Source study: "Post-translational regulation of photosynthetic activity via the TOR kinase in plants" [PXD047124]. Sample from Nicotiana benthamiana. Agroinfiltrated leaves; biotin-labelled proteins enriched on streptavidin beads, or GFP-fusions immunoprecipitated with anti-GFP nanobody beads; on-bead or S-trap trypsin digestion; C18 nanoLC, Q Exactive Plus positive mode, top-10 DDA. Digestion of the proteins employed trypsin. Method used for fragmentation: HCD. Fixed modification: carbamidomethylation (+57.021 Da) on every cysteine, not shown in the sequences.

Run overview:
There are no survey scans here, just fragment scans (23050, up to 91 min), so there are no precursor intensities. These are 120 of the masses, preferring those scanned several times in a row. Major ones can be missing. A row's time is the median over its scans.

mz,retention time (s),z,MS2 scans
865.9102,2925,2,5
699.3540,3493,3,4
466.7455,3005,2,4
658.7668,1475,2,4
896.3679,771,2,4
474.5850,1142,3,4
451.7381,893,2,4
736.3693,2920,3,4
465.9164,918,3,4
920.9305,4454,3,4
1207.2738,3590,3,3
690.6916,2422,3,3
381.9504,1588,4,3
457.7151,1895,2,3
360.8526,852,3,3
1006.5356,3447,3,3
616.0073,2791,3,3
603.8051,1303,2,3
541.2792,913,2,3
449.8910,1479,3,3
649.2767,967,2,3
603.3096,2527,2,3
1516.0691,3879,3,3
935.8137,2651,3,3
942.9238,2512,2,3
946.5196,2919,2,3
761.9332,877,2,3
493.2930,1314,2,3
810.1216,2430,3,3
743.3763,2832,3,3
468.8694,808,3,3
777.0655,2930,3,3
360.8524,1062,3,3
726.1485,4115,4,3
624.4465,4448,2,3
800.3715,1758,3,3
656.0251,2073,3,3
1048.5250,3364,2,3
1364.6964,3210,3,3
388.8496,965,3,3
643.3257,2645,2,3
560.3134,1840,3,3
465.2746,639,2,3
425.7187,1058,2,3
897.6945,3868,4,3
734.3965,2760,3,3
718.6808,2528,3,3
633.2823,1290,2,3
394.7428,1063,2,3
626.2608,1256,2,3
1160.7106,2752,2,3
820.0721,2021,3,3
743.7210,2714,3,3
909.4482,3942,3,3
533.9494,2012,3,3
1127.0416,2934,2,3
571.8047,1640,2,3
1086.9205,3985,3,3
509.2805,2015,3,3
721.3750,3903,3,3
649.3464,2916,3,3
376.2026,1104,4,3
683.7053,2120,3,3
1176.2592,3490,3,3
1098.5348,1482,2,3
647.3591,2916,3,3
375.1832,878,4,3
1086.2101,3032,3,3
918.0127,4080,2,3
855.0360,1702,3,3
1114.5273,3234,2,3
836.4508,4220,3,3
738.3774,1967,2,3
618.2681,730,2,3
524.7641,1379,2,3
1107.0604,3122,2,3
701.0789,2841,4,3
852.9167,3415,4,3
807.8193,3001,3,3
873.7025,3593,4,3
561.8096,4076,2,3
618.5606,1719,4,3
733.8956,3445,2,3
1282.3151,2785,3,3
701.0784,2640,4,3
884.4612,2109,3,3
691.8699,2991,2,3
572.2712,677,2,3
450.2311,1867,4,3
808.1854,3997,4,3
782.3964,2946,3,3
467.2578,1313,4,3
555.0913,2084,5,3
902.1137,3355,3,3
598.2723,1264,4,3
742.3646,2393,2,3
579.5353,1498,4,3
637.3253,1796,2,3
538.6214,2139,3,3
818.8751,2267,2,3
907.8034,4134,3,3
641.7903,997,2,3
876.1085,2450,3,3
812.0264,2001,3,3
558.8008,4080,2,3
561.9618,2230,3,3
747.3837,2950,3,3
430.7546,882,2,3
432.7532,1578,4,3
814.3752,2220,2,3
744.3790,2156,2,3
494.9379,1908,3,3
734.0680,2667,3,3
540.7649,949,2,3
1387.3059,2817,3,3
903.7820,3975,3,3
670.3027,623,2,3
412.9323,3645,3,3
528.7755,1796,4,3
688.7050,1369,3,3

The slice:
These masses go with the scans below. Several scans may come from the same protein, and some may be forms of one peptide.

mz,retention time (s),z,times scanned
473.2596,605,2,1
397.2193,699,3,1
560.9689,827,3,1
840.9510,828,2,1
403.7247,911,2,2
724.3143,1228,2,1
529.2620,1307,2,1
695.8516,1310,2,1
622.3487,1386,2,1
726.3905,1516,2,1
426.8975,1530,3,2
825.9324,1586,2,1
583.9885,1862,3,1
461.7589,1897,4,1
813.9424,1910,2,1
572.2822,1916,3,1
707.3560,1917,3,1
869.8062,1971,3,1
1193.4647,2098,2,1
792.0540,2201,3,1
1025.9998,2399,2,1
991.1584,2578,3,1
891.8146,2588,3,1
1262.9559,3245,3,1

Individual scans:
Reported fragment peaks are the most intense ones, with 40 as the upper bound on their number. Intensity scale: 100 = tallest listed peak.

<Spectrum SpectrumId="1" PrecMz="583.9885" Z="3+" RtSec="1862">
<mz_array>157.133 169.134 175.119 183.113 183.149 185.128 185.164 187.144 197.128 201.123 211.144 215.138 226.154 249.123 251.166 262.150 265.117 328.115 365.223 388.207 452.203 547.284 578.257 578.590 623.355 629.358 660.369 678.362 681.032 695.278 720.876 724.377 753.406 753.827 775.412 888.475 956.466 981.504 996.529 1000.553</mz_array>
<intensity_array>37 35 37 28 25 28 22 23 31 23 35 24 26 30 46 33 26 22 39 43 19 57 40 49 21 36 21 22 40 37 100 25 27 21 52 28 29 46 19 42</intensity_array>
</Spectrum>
Suggested sequence: LPVPDDIPKPPYVGSR
How sure: 90%
Other contenders: none
Source protein: Methionine aminopeptidase (LOC104243358, A0A1U7YC67, Nicotiana sylvestris)
Identified fragments: y1+ at 175.12, a2+ at 183.15, b2+ at 211.14, y2+ at 262.15, internal PDD at 328.12, y7++ at 388.21, y6+ at 678.36, y13++ at 720.88, y7+ at 775.41, y9+ at 1000.55
Likely co-fragmented peptide: YVM(ox)GNNPADLLAVDSR (3+), giving y5+ at 547.28, y6+ at 660.37, b6+ at 695.28, y8+ at 888.48

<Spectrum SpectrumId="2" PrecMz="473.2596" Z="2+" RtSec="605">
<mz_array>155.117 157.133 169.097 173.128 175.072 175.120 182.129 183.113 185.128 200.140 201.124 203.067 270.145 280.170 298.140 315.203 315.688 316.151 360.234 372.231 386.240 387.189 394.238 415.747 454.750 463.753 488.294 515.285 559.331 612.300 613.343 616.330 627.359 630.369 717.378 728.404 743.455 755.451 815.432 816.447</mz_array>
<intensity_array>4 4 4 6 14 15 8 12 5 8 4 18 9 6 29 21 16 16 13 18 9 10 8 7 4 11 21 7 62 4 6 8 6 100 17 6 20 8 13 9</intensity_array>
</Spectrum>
Suggested sequence: DSLAAQGKR
How sure: 99%
Other contenders: none
Source protein: 60S ribosomal protein L44-like (LOC104219623, A0A1U7VKU7, Nicotiana sylvestris)
Identified fragments: internal LA-CO at 157.13, internal SL-CO at 173.13, a2+ at 175.07, y1+ at 175.12, internal SL-H2O at 183.11, internal LA at 185.13, internal SL at 201.12, b2+ at 203.07, y5++ at 280.17, b3-H2O+ at 298.14, y6++ at 315.69, b3+ at 316.15, y3+ at 360.23, y7++ at 372.23, b4+ at 387.19, y8++ at 415.75, y4+ at 488.29, y5+ at 559.33, y6-NH3+ at 613.34, y6+ at 630.37, y7+ at 743.46

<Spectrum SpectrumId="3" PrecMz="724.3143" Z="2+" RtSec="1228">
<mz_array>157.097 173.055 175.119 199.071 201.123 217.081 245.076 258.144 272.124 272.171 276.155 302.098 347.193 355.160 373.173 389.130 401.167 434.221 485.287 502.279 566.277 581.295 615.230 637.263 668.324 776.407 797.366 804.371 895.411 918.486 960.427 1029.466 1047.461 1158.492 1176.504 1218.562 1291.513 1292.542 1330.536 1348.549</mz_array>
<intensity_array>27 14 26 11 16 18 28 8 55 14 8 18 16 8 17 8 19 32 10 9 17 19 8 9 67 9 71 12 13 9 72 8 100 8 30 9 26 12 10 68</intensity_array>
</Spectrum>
Suggested sequence: VGDESYESFSAEK
How sure: 99%
Other contenders: none
Source protein: alanine transaminase (LOC107821527, A0A1S4CQD2, Nicotiana tabacum)
Identified fragments: b2+ at 157.10, internal GD at 173.06, internal ES-H2O at 199.07, internal ES at 217.08, internal DE at 245.08, y2-H2O+ at 258.14, b3+ at 272.12, y2+ at 276.16, internal GDE at 302.10, y3+ at 347.19, a4+ at 373.17, internal GDES at 389.13, b4+ at 401.17, y4+ at 434.22, y5+ at 581.30, y11-H2O++ at 637.26, y6+ at 668.32, y7+ at 797.37, y8+ at 960.43, y9+ at 1047.46, y10-H2O+ at 1158.49, y10+ at 1176.50, y12-H2O+ at 1330.54, y12+ at 1348.55

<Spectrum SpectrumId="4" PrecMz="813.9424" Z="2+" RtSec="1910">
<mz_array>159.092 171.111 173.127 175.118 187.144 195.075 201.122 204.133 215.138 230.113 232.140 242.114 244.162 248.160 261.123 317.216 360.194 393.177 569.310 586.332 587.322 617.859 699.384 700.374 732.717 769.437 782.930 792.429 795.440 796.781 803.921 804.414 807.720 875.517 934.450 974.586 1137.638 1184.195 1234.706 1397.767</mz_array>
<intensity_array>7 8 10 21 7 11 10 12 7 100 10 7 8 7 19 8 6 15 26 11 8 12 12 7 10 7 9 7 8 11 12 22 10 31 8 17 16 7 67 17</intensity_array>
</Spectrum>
Suggested sequence: TQYPYVTGTSVIGIK
How sure: 90%
Other contenders: none
Source protein: a variant or close relative of Proteasome subunit beta (LOC104235618, A0A1U7XMK7, Nicotiana sylvestris)
Identified fragments: internal IG at 171.11, internal VT-CO at 173.13, internal VT at 201.12, b2+ at 230.11, internal YP at 261.12, y3+ at 317.22, b3+ at 393.18, y12++ at 617.86, y13++ at 699.38, y9+ at 875.52, y10+ at 974.59, y11+ at 1137.64, y12+ at 1234.71, y13+ at 1397.77

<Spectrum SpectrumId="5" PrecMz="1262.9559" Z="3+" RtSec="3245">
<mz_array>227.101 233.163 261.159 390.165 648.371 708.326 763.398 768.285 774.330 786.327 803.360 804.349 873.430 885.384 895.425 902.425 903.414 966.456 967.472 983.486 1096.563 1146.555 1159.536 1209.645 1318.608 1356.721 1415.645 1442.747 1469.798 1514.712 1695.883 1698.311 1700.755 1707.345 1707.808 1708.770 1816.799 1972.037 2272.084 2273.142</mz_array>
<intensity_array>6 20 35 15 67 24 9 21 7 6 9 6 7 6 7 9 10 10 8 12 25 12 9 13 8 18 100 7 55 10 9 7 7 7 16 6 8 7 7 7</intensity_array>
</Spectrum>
Suggested sequence: IFLPDGLLDRSEIPEYLN(deam)GEVPGDYGYDPFGLSK
How sure: 80%
Other contenders: none
Source protein: Chlorophyll a-b binding protein, chloroplastic (LOC104230300, A0A1U7WVM1, Nicotiana sylvestris), if the peptide is right
Identified fragments: internal PE at 227.10, a2+ at 233.16, b2+ at 261.16, internal PEY at 390.17, y6+ at 648.37, y13++ at 708.33, y7+ at 763.40, y9-NH3+ at 966.46, y9+ at 983.49, y10+ at 1146.56, y21++ at 1159.54, b11-H2O+ at 1209.65, y12+ at 1318.61, b12+ at 1356.72, y13+ at 1415.65, b13+ at 1469.80, y14+ at 1514.71, b15+ at 1695.88, y31-H2O++ at 1698.31, y16+ at 1700.76, b17+ at 1972.04, b20+ at 2273.14

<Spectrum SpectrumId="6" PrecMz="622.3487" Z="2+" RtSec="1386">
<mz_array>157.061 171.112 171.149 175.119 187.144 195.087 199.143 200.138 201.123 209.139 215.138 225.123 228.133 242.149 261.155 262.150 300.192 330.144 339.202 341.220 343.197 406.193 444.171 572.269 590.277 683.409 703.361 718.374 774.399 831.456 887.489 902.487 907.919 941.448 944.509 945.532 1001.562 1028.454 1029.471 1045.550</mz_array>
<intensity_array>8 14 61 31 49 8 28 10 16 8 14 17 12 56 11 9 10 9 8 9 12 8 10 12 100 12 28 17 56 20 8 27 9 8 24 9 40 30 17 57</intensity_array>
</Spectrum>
Suggested sequence: VVTGIALPSGSDK
How sure: 99%
Other contenders: none
Source protein: Zinc finger CCCH domain-containing protein 48 (LOC104249121, A0A1U7YI65, Nicotiana sylvestris)
Identified fragments: internal GI at 171.11, a2+ at 171.15, b2+ at 199.14, internal VT at 201.12, internal GIA at 242.15, b3+ at 300.19, b4-H2O+ at 339.20, internal TGIA at 343.20, y4+ at 406.19, internal PSGSD at 444.17, y6-H2O+ at 572.27, y6+ at 590.28, y7+ at 703.36, y8+ at 774.40, y9+ at 887.49, y10+ at 944.51, y11+ at 1045.55

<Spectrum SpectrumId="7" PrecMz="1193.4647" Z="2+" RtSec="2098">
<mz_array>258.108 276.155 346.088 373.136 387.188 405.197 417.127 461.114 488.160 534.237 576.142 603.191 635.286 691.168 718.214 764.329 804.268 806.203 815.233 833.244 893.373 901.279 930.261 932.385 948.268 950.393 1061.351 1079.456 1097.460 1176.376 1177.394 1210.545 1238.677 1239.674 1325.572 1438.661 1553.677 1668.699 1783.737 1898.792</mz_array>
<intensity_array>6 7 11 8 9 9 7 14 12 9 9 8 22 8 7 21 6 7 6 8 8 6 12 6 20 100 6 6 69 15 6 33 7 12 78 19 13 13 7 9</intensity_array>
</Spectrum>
Suggested sequence: AADDDDDDDIDLFGEETEEEK
How sure: 99%
Other contenders: none
Source protein: Elongation factor 1-beta (LOC107759618, A0A1S3WZX1, Nicotiana tabacum)
Identified fragments: b3+ at 258.11, y2+ at 276.16, internal DDD at 346.09, b4+ at 373.14, y3-H2O+ at 387.19, y3+ at 405.20, internal ADDD at 417.13, internal DDDD at 461.11, b5+ at 488.16, y4+ at 534.24, b6+ at 603.19, y5+ at 635.29, b7+ at 718.21, y6+ at 764.33, b8-H2O+ at 815.23, b8+ at 833.24, y7+ at 893.37, b9-H2O+ at 930.26, y8-H2O+ at 932.39, b9+ at 948.27, y8+ at 950.39, b10+ at 1061.35, y9-H2O+ at 1079.46, y9+ at 1097.46, b11+ at 1176.38, y10+ at 1210.55, y11+ at 1325.57, y12+ at 1438.66, y13+ at 1553.68, y14+ at 1668.70, y15+ at 1783.74

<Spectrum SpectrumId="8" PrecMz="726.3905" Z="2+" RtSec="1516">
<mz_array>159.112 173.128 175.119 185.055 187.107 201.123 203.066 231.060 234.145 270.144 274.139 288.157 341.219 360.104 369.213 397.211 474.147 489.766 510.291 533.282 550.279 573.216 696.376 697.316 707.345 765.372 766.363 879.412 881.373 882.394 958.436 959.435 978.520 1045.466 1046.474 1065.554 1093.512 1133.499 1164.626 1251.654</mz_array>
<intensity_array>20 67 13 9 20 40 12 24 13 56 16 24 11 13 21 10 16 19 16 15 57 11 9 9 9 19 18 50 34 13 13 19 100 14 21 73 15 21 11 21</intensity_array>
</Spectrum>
Suggested sequence: SLSVSPGNTVLYSK
How sure: 99%
Other contenders: none
Source protein: 20 kDa chaperonin, chloroplastic (LOC104221237, A0A1U7W025, Nicotiana sylvestris)
Identified fragments: internal SV-CO at 159.11, a2+ at 173.13, internal SV at 187.11, b2+ at 201.12, y2+ at 234.15, b3-H2O+ at 270.14, internal SVS at 274.14, b3+ at 288.16, b4-H2O+ at 369.21, y3+ at 397.21, y9++ at 489.77, y4+ at 510.29, y10++ at 533.28, y9+ at 978.52, y10+ at 1065.55, y11+ at 1164.63, y12+ at 1251.65
Likely co-fragmented peptide: DDENVNSQPFMR (2+), giving y1+ at 175.12, b2+ at 231.06, b3+ at 360.10, b4+ at 474.15, y4+ at 550.28, b5+ at 573.22, y6+ at 765.37, y7+ at 879.41

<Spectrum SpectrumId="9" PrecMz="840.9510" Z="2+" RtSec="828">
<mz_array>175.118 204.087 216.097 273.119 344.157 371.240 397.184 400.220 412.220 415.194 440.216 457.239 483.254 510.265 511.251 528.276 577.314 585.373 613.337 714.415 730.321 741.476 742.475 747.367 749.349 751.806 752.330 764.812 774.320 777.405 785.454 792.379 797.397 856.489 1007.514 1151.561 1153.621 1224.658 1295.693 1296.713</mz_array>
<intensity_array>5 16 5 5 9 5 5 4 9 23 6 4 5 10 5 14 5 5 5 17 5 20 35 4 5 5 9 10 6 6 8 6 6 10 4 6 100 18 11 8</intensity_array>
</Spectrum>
Suggested sequence: IGSQAAPAEAAPAKEAAK
How sure: 90%
Other contenders: none
Source protein: Elongation factor 1-beta (LOC107759618, A0A1S3WZX1, Nicotiana tabacum)
Identified fragments: internal SQ at 216.10, internal GSQ at 273.12, internal GSQA at 344.16, y4-H2O+ at 400.22, b5-NH3+ at 440.22, b5+ at 457.24, b6-H2O+ at 510.27, b6-NH3+ at 511.25, b6+ at 528.28, y12++ at 577.31, y7+ at 714.42, y8+ at 785.45, y9+ at 856.49, y12+ at 1153.62, y13+ at 1224.66, y14+ at 1295.69

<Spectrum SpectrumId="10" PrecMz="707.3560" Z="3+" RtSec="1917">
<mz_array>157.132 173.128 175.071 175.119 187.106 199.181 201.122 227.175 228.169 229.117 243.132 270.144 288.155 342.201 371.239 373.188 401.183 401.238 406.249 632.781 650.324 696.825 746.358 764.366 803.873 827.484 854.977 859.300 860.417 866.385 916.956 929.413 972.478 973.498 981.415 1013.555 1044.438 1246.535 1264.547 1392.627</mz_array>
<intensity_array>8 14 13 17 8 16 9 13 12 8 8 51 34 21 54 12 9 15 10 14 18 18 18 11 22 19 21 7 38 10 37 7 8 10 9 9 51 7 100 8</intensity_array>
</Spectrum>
Suggested sequence: SSILLDVKPWDDETDMKK
How sure: 99%
Other contenders: none
Source protein: Elongation factor 1-beta (LOC107759618, A0A1S3WZX1, Nicotiana tabacum)
Identified fragments: internal SI-CO at 173.13, b2+ at 175.07, internal IL-CO at 199.18, internal SI at 201.12, internal IL at 227.18, internal VK at 228.17, internal LD at 229.12, b3-H2O+ at 270.14, b3+ at 288.16, internal LLD at 342.20, b4+ at 401.24, y3+ at 406.25, y10++ at 632.78, y11++ at 696.83, y12++ at 746.36, y13++ at 803.87, y14++ at 860.42, y7+ at 866.39, y15++ at 916.96, y16++ at 973.50, y8+ at 981.42, y10-H2O+ at 1246.54, y10+ at 1264.55

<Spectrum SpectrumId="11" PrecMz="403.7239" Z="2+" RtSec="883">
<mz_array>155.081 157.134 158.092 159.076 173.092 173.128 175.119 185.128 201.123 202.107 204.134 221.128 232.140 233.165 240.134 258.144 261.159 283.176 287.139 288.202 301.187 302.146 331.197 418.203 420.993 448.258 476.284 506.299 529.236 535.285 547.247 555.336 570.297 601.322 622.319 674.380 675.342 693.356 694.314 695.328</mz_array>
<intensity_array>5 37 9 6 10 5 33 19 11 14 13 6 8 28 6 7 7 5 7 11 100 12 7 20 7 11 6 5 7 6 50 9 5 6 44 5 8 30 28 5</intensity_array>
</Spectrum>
Suggested sequence: LASSFPGK
How sure: 99%
Other contenders: none
Source protein: Elongation factor 1-beta (LOC107759618, A0A1S3WZX1, Nicotiana tabacum)
Identified fragments: internal PG at 155.08, a2+ at 157.13, internal AS at 159.08, b2+ at 185.13, y2+ at 204.13, y3-H2O+ at 283.18, y3+ at 301.19, y4+ at 448.26, y5+ at 535.29, y6+ at 622.32, y7-H2O+ at 675.34, y7+ at 693.36

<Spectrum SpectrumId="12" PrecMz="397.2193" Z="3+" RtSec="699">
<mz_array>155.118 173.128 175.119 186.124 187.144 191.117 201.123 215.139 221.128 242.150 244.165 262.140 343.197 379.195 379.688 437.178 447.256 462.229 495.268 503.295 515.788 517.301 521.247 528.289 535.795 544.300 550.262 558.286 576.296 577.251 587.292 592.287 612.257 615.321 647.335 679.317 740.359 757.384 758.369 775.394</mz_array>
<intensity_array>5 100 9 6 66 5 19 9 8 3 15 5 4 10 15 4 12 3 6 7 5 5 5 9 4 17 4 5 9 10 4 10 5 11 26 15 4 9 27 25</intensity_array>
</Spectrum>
Suggested sequence: TVTIQAEGKDK
How sure: 99%
Other contenders: none
Source protein: 60S ribosomal protein L28-1-like (LOC104231253, A0A1U7WYY1, Nicotiana sylvestris)
Identified fragments: a2+ at 173.13, internal GK at 186.12, internal TI-CO at 187.14, b2+ at 201.12, internal TI at 215.14, internal IQ at 242.15, y2+ at 262.14, internal TIQ at 343.20, y7-H2O++ at 379.20, y7-NH3++ at 379.69, y4+ at 447.26, y9++ at 495.27, y10-H2O++ at 535.80, y5-H2O+ at 558.29, y5+ at 576.30, y6+ at 647.34, y7-H2O+ at 757.38, y7-NH3+ at 758.37, y7+ at 775.39

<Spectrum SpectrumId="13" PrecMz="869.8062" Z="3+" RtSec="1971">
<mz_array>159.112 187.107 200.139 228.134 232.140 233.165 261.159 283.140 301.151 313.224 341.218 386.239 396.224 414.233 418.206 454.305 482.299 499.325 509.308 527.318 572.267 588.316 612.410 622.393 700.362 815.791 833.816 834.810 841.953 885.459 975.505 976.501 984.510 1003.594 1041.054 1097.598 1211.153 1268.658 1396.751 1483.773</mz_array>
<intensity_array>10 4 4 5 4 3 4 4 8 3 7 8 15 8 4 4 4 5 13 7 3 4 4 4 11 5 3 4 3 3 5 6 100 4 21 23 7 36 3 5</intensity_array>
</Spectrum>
Suggested sequence: SVGGILLPTSAQSKPQGGEIVAVGEGR
How sure: 99%
Other contenders: none
Source protein: 20 kDa chaperonin, chloroplastic (LOC104221237, A0A1U7W025, Nicotiana sylvestris)
Identified fragments: a2+ at 159.11, b2+ at 187.11, internal GGI at 228.13, y2+ at 232.14, b4-H2O+ at 283.14, b4+ at 301.15, internal GGIL at 341.22, a5+ at 386.24, b5-H2O+ at 396.22, b5+ at 414.23, y4+ at 418.21, a6+ at 499.33, b6-H2O+ at 509.31, b6+ at 527.32, internal PTSAQS at 572.27, y6+ at 588.32, b7-H2O+ at 622.39, y17++ at 841.95, y18++ at 885.46, y20-H2O++ at 975.51, y20++ at 984.51, y21++ at 1041.05, y22++ at 1097.60, y25++ at 1211.15, y13+ at 1268.66, y14+ at 1396.75, y15+ at 1483.77

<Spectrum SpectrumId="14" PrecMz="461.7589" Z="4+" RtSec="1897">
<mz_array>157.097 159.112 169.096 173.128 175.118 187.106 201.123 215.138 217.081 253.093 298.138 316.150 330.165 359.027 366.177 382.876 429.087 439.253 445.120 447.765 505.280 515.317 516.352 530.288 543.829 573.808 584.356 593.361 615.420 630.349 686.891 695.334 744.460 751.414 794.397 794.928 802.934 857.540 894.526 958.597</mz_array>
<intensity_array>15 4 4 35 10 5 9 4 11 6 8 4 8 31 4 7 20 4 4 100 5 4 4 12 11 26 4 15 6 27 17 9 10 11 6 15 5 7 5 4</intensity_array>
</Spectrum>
Suggested sequence: GVVSEIIHDPGRGAPLAR
How sure: 99%
Other contenders: none
Source protein: 60S ribosomal protein L8-like (LOC104236908, A0A1U7XAY0, Nicotiana sylvestris)
Identified fragments: b2+ at 157.10, internal VS-CO at 159.11, internal AP at 169.10, y1+ at 175.12, internal VS at 187.11, internal SE at 217.08, internal HD at 253.09, internal VSE-H2O at 298.14, internal VSE at 316.15, internal SEI at 330.17, internal IHD at 366.18, y11+++ at 382.88, y9-NH3++ at 439.25, y9++ at 447.77, y10++ at 505.28, y15+++ at 530.29, y11++ at 573.81, y12++ at 630.35, y13++ at 686.89, y14++ at 751.41, y15++ at 794.93, y9+ at 894.53

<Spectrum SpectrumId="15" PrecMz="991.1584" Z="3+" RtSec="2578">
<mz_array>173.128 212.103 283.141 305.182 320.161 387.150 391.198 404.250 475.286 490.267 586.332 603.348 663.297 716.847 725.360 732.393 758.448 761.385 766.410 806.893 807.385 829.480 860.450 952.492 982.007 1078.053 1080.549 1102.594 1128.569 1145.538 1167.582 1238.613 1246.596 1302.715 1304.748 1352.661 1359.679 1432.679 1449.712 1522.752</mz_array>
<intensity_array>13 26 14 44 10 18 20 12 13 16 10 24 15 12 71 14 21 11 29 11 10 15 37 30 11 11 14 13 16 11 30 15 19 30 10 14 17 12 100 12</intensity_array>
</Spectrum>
Suggested sequence: VYGAVLEQPSSDLYPNASQWYQAVSAK
How sure: 99%
Other contenders: none
Source protein: a variant or close relative of Elongation factor 1-beta (LOC107759618, A0A1S3WZX1, Nicotiana tabacum)
Identified fragments: internal PN at 212.10, internal PNA at 283.14, y3+ at 305.18, b3+ at 320.16, internal PSSD at 387.15, b4+ at 391.20, y4+ at 404.25, y5+ at 475.29, b5+ at 490.27, b6+ at 603.35, internal PSSDLY at 663.30, y13-NH3++ at 716.85, y13++ at 725.36, b7+ at 732.39, y7+ at 766.41, y14++ at 806.89, b8+ at 860.45, y8+ at 952.49, y9+ at 1080.55, y10+ at 1167.58, y11+ at 1238.61, b12+ at 1246.60, y12+ at 1352.66, b13+ at 1359.68, y13-NH3+ at 1432.68, y13+ at 1449.71, b14+ at 1522.75

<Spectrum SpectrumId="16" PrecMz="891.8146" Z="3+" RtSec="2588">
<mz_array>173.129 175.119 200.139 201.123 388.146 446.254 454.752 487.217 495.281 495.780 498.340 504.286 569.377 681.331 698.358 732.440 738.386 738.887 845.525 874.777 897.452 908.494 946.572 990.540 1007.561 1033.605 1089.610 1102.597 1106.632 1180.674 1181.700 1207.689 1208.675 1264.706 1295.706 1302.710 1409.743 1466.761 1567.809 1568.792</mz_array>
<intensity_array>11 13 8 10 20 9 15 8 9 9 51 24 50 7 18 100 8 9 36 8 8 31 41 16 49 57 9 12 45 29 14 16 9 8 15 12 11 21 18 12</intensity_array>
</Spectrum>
Suggested sequence: QENARVPIVVTGNDFSTLYAPLIR
How sure: 75%
Other contenders: none
Identified fragments: internal VT-CO at 173.13, y1+ at 175.12, internal VT at 201.12, internal TGND at 388.15, b8++ at 454.75, b9-H2O++ at 495.28, b9-H2O++ M+1 at 495.78, y4+ at 498.34, b9++ at 504.29, y5+ at 569.38, b6-NH3+ at 681.33, b6+ at 698.36, y6+ at 732.44, b14-H2O++ at 738.39, b14-H2O++ M+1 at 738.89, y7+ at 845.53, b8+ at 908.49, y8+ at 946.57, b9-NH3+ at 990.54, b9+ at 1007.56, y9+ at 1033.61, b10-NH3+ at 1089.61, b10+ at 1106.63, y10+ at 1180.67, b11+ at 1207.69, y22++ at 1208.68, b12+ at 1264.71, y11+ at 1295.71, y12+ at 1409.74, y13+ at 1466.76, y14+ at 1567.81

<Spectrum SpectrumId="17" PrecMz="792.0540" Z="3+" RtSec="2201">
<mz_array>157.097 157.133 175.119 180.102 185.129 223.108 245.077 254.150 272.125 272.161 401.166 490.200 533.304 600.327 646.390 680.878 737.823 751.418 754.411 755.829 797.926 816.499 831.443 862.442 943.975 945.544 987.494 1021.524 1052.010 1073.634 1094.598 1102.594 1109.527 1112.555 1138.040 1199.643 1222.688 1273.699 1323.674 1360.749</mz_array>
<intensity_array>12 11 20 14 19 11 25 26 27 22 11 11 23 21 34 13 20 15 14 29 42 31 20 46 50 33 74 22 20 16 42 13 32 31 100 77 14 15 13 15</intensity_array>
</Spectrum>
Compared with scan 3, this peptide measures about 926.53 Da heavier. Shared peaks include scan 3's b2+, b3+ and b4+. Moved by the same mass: scan 3's y3+ to 1273.70 (y12+ here), y4+ to 1360.75 (y13+ here).
Suggested sequence: VGDESYESFSAEKEGILSSLAR
How sure: 99%
Other contenders: none
Source protein: alanine transaminase (LOC107821527, A0A1S4CQD2, Nicotiana tabacum)
Identified fragments: b2+ at 157.10, y1+ at 175.12, internal DE at 245.08, b3+ at 272.13, b4+ at 401.17, y5+ at 533.30, y6+ at 646.39, y13++ at 680.88, y14++ at 754.41, y15++ at 797.93, y8+ at 816.50, y16++ at 862.44, y17++ at 943.98, y9+ at 945.54, y18++ at 987.49, y19++ at 1052.01, y10+ at 1073.63, y20++ at 1109.53, y21++ at 1138.04, y12+ at 1273.70, y13+ at 1360.75
Likely co-fragmented peptide: ALSLPTGLGIVCASPK (2+), giving b2+ at 185.13, b3+ at 272.16, y8+ at 831.44, y11+ at 1102.59, y12+ at 1199.64

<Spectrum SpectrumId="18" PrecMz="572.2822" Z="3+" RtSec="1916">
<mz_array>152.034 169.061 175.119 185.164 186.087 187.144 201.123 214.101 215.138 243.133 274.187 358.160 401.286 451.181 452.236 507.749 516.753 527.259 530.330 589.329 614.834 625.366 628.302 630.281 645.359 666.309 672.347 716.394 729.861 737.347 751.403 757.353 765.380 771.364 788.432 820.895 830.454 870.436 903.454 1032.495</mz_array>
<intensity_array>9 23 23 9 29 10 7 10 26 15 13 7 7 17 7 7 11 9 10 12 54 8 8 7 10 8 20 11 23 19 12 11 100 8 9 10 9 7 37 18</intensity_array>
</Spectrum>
Suggested sequence: GQADDIRNEADELLR
How sure: 99%
Other contenders: none
Source protein: ATP-dependent Clp protease proteolytic subunit (LOC104246668, A0A1U7YPS2, Nicotiana sylvestris)
Identified fragments: b2-NH3+ at 169.06, y1+ at 175.12, b2+ at 186.09, internal EL-CO at 215.14, internal EL at 243.13, internal DEL at 358.16, y3+ at 401.29, y4+ at 530.33, y10++ at 614.83, y5+ at 645.36, y11++ at 672.35, y6+ at 716.39, y12++ at 729.86, y13++ at 765.38, y14-NH3++ at 820.90

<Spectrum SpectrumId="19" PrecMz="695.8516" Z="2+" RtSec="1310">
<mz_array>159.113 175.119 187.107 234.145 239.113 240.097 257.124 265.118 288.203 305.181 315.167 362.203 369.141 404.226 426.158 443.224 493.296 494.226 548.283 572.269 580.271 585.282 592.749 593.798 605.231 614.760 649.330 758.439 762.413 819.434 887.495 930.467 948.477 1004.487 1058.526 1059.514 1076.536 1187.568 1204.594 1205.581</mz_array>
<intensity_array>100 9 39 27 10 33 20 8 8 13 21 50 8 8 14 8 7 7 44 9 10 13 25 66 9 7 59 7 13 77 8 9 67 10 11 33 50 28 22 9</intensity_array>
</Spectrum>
Suggested sequence: SVQQEGLTWGASK
How sure: 99%
Other contenders: none
Source protein: Elongation factor 1-beta (LOC107759618, A0A1S3WZX1, Nicotiana tabacum)
Identified fragments: a2+ at 159.11, b2+ at 187.11, y2+ at 234.15, internal QQ at 257.12, y3+ at 305.18, b3+ at 315.17, y4+ at 362.20, b4+ at 443.22, y5+ at 548.28, b5+ at 572.27, y11-H2O++ at 593.80, y6+ at 649.33, y7+ at 762.41, y8+ at 819.43, y9-H2O+ at 930.47, y9+ at 948.48, y10-H2O+ at 1058.53, y10-NH3+ at 1059.51, y10+ at 1076.54, y11-NH3+ at 1187.57, y11+ at 1204.59

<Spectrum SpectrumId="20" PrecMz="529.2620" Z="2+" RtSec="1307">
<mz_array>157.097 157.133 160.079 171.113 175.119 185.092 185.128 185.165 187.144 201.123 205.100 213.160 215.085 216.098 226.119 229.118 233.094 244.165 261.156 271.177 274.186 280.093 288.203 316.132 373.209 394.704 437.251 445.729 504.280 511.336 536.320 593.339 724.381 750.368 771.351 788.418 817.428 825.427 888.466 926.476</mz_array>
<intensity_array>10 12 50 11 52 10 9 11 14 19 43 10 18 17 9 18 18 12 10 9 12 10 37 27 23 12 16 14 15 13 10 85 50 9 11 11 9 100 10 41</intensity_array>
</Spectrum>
Suggested sequence: MTTMGVYVR
How sure: 99%
Other contenders: none
Source protein: Pre-mRNA-splicing factor 38 (LOC104224996, A0A1U7W4T8, Nicotiana sylvestris)
Identified fragments: internal GV at 157.10, y1+ at 175.12, a2+ at 205.10, b2-H2O+ at 215.09, b2+ at 233.09, y2+ at 274.19, b3-H2O+ at 316.13, y3+ at 437.25, y4+ at 536.32, y5+ at 593.34, y6+ at 724.38, y7+ at 825.43, y8+ at 926.48

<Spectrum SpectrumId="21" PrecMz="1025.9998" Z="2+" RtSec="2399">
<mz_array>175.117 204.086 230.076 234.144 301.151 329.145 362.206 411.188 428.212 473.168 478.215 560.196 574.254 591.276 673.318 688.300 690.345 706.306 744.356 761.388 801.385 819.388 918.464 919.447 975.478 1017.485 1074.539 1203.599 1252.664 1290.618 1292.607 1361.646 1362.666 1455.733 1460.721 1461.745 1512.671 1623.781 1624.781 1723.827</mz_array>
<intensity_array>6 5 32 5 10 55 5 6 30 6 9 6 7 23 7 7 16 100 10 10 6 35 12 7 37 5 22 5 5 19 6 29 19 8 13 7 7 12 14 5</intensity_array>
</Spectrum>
Suggested sequence: DNVVYVASEVGVLPMDESK
How sure: 98%
Other contenders: none
Source protein: glutamate synthase (ferredoxin) (LOC104241431, A0A1U7Y601, Nicotiana sylvestris)
Identified fragments: b2+ at 230.08, y2+ at 234.14, a3+ at 301.15, b3+ at 329.15, internal VVY at 362.21, b4-NH3+ at 411.19, b4+ at 428.21, internal PMDE at 473.17, y4+ at 478.22, internal PMDES at 560.20, b5-NH3+ at 574.25, b5+ at 591.28, b6-NH3+ at 673.32, y6-H2O+ at 688.30, b6+ at 690.35, y6+ at 706.31, b7-NH3+ at 744.36, b7+ at 761.39, y7-H2O+ at 801.39, y7+ at 819.39, y8+ at 918.46, y9+ at 975.48, precursor-NH3++ at 1017.49, y10+ at 1074.54, y11+ at 1203.60, y12+ at 1290.62, y13+ at 1361.65, y14+ at 1460.72, y15+ at 1623.78, y15+ M+1 at 1624.78

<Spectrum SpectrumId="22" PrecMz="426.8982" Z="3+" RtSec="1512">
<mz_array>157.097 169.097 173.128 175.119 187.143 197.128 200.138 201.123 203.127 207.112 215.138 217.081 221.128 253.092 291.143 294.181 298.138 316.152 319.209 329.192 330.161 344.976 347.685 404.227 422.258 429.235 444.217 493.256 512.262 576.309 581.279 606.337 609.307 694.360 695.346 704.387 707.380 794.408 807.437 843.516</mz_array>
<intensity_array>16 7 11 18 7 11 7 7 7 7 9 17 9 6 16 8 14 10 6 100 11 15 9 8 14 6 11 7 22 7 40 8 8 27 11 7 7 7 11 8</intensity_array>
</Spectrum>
Against scan 14, this peptide measures about 565.33 Da lighter. The peaks in common include scan 14's b2+ and y1+. Moved by the same mass, divided by the ion's charge: that scan's y9+ to 329.19 (y3+ here), y11++ to 291.14 (y5++ here), y12++ to 347.69 (y6++ here), y13++ to 404.23 (y7++ here), y15++ to 512.26 (y9++ here).
Suggested sequence: GVVSEIIHDPGR
How sure: 99%
Other contenders: none
Source protein: 60S ribosomal protein L8-like (LOC104236908, A0A1U7XAY0, Nicotiana sylvestris)
Identified fragments: b2+ at 157.10, y1+ at 175.12, internal SE at 217.08, internal HD at 253.09, y5++ at 291.14, internal VSE-H2O at 298.14, internal VSE at 316.15, y3+ at 329.19, y6++ at 347.69, y7++ at 404.23, internal VSEI at 429.24, y4+ at 444.22, y9++ at 512.26, y5+ at 581.28, y6+ at 694.36, y7+ at 807.44

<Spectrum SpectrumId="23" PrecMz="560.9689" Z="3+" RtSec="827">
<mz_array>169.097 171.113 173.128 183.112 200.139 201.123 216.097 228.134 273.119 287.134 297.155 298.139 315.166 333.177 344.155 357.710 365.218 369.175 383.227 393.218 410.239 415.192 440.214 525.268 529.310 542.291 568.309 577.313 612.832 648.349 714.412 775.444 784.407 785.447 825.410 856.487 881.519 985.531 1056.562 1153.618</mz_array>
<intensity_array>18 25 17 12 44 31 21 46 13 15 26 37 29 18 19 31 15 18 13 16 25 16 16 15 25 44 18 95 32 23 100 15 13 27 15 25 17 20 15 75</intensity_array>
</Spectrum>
The same neutral mass as scan 9, in a different charge state and at about the same time. Recurring here: scan 9's y7+, y8+, y9+, y12+ and y12++.
Suggested sequence: IGSQAAPAEAAPAKEAAK
How sure: 99%
Other contenders: none
Source protein: Elongation factor 1-beta (LOC107759618, A0A1S3WZX1, Nicotiana tabacum)
Identified fragments: internal AP at 169.10, b2+ at 171.11, y2-H2O+ at 200.14, y2-NH3+ at 201.12, internal SQ at 216.10, internal GSQ at 273.12, internal SQA at 287.13, internal PAE at 298.14, internal GSQA at 344.16, y7++ at 357.71, b4-NH3+ at 369.18, b5-NH3+ at 440.21, y12-H2O++ at 568.31, y12++ at 577.31, y13++ at 612.83, y14++ at 648.35, y7+ at 714.41, y17++ at 784.41, y8+ at 785.45, b9+ at 825.41, y9+ at 856.49, y10+ at 985.53, y11+ at 1056.56, y12+ at 1153.62

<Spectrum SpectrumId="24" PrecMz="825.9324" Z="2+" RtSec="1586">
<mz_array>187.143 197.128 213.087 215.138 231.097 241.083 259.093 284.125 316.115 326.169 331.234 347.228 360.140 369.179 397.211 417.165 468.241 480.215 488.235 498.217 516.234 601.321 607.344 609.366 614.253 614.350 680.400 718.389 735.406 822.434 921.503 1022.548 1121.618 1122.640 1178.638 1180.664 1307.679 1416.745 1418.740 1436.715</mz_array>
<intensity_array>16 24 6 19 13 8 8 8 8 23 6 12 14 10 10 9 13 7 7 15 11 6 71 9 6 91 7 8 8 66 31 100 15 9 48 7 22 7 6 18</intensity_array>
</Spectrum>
Suggested sequence: ITEEGVTVSQPYSLK
How sure: 99%
Other contenders: none
Source protein: Proteasome subunit beta (LOC104235618, A0A1U7XMK7, Nicotiana sylvestris)
Identified fragments: a2+ at 187.14, b2-H2O+ at 197.13, internal TE-H2O at 213.09, b2+ at 215.14, internal TE at 231.10, internal EE-H2O at 241.08, internal EE at 259.09, internal EEG at 316.12, b3-H2O+ at 326.17, y3+ at 347.23, internal TEE at 360.14, y5+ at 607.34, y6+ at 735.41, y7+ at 822.43, y8+ at 921.50, y9+ at 1022.55, y10+ at 1121.62, y11+ at 1178.64, y12+ at 1307.68, y13+ at 1436.72

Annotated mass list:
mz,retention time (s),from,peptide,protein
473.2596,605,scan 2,DSLAAQGKR,60S ribosomal protein L44-like (A0A1U7VKU7)
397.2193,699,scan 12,TVTIQAEGKDK,60S ribosomal protein L28-1-like (A0A1U7WYY1)
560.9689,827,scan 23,IGSQAAPAEAAPAKEAAK,Elongation factor 1-beta (A0A1S3WZX1)
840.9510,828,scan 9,IGSQAAPAEAAPAKEAAK,Elongation factor 1-beta (A0A1S3WZX1)
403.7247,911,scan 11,LASSFPGK,Elongation factor 1-beta (A0A1S3WZX1)
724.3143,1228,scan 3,VGDESYESFSAEK,alanine transaminase (A0A1S4CQD2)
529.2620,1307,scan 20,MTTMGVYVR,Pre-mRNA-splicing factor 38 (A0A1U7W4T8)
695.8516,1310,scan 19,SVQQEGLTWGASK,Elongation factor 1-beta (A0A1S3WZX1)
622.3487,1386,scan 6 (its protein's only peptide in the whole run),VVTGIALPSGSDK,Zinc finger CCCH domain-containing protein 48 (A0A1U7YI65) (rests on one peptide)
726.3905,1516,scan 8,SLSVSPGNTVLYSK,"20 kDa chaperonin, chloroplastic (A0A1U7W025)"
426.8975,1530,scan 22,GVVSEIIHDPGR,60S ribosomal protein L8-like (A0A1U7XAY0)
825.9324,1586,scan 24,ITEEGVTVSQPYSLK,Proteasome subunit beta (A0A1U7XMK7)
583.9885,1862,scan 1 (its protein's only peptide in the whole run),LPVPDDIPKPPYVGSR,Methionine aminopeptidase (A0A1U7YC67) (rests on one peptide)
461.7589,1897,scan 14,GVVSEIIHDPGRGAPLAR,60S ribosomal protein L8-like (A0A1U7XAY0)
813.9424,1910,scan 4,TQYPYVTGTSVIGIK,a variant or close relative of Proteasome subunit beta (A0A1U7XMK7)
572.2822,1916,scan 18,GQADDIRNEADELLR,ATP-dependent Clp protease proteolytic subunit (A0A1U7YPS2)
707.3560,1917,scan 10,SSILLDVKPWDDETDMKK,Elongation factor 1-beta (A0A1S3WZX1)
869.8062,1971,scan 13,SVGGILLPTSAQSKPQGGEIVAVGEGR,"20 kDa chaperonin, chloroplastic (A0A1U7W025)"
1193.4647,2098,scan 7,AADDDDDDDIDLFGEETEEEK,Elongation factor 1-beta (A0A1S3WZX1)
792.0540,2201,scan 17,VGDESYESFSAEKEGILSSLAR,alanine transaminase (A0A1S4CQD2)
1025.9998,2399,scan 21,DNVVYVASEVGVLPMDESK,glutamate synthase (ferredoxin) (A0A1U7Y601)
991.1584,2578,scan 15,VYGAVLEQPSSDLYPNASQWYQAVSAK,a variant or close relative of Elongation factor 1-beta (A0A1S3WZX1)
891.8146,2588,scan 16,QENARVPIVVTGNDFSTLYAPLIR (uncertain),-
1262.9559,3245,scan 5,IFLPDGLLDRSEIPEYLN(deam)GEVPGDYGYDPFGLSK (uncertain),"Chlorophyll a-b binding protein, chloroplastic (A0A1U7WVM1), if the peptide is right"

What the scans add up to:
- Scans 3 and 17: 2 peptides of alanine transaminase (LOC107821527, A0A1S4CQD2, Nicotiana tabacum). These scans cover residues 413-434 of its 543 residues.
- Scans 4 and 24: 2 peptides of Proteasome subunit beta (LOC104235618, A0A1U7XMK7, Nicotiana sylvestris) or of its close relatives.
- Scans 7, 9, 10, 11, 15, 19 and 23: 6 peptides of Elongation factor 1-beta (LOC107759618, A0A1S3WZX1, Nicotiana tabacum) or of its close relatives.
- Scans 8 and 13: 2 peptides of 20 kDa chaperonin, chloroplastic (LOC104221237, A0A1U7W025, Nicotiana sylvestris). These scans cover residues 79-105 and 212-225 of its 252 residues.
- Scans 14 and 22: 2 peptides of 60S ribosomal protein L8-like (LOC104236908, A0A1U7XAY0, Nicotiana sylvestris). These scans cover residues 43-60 of its 260 residues.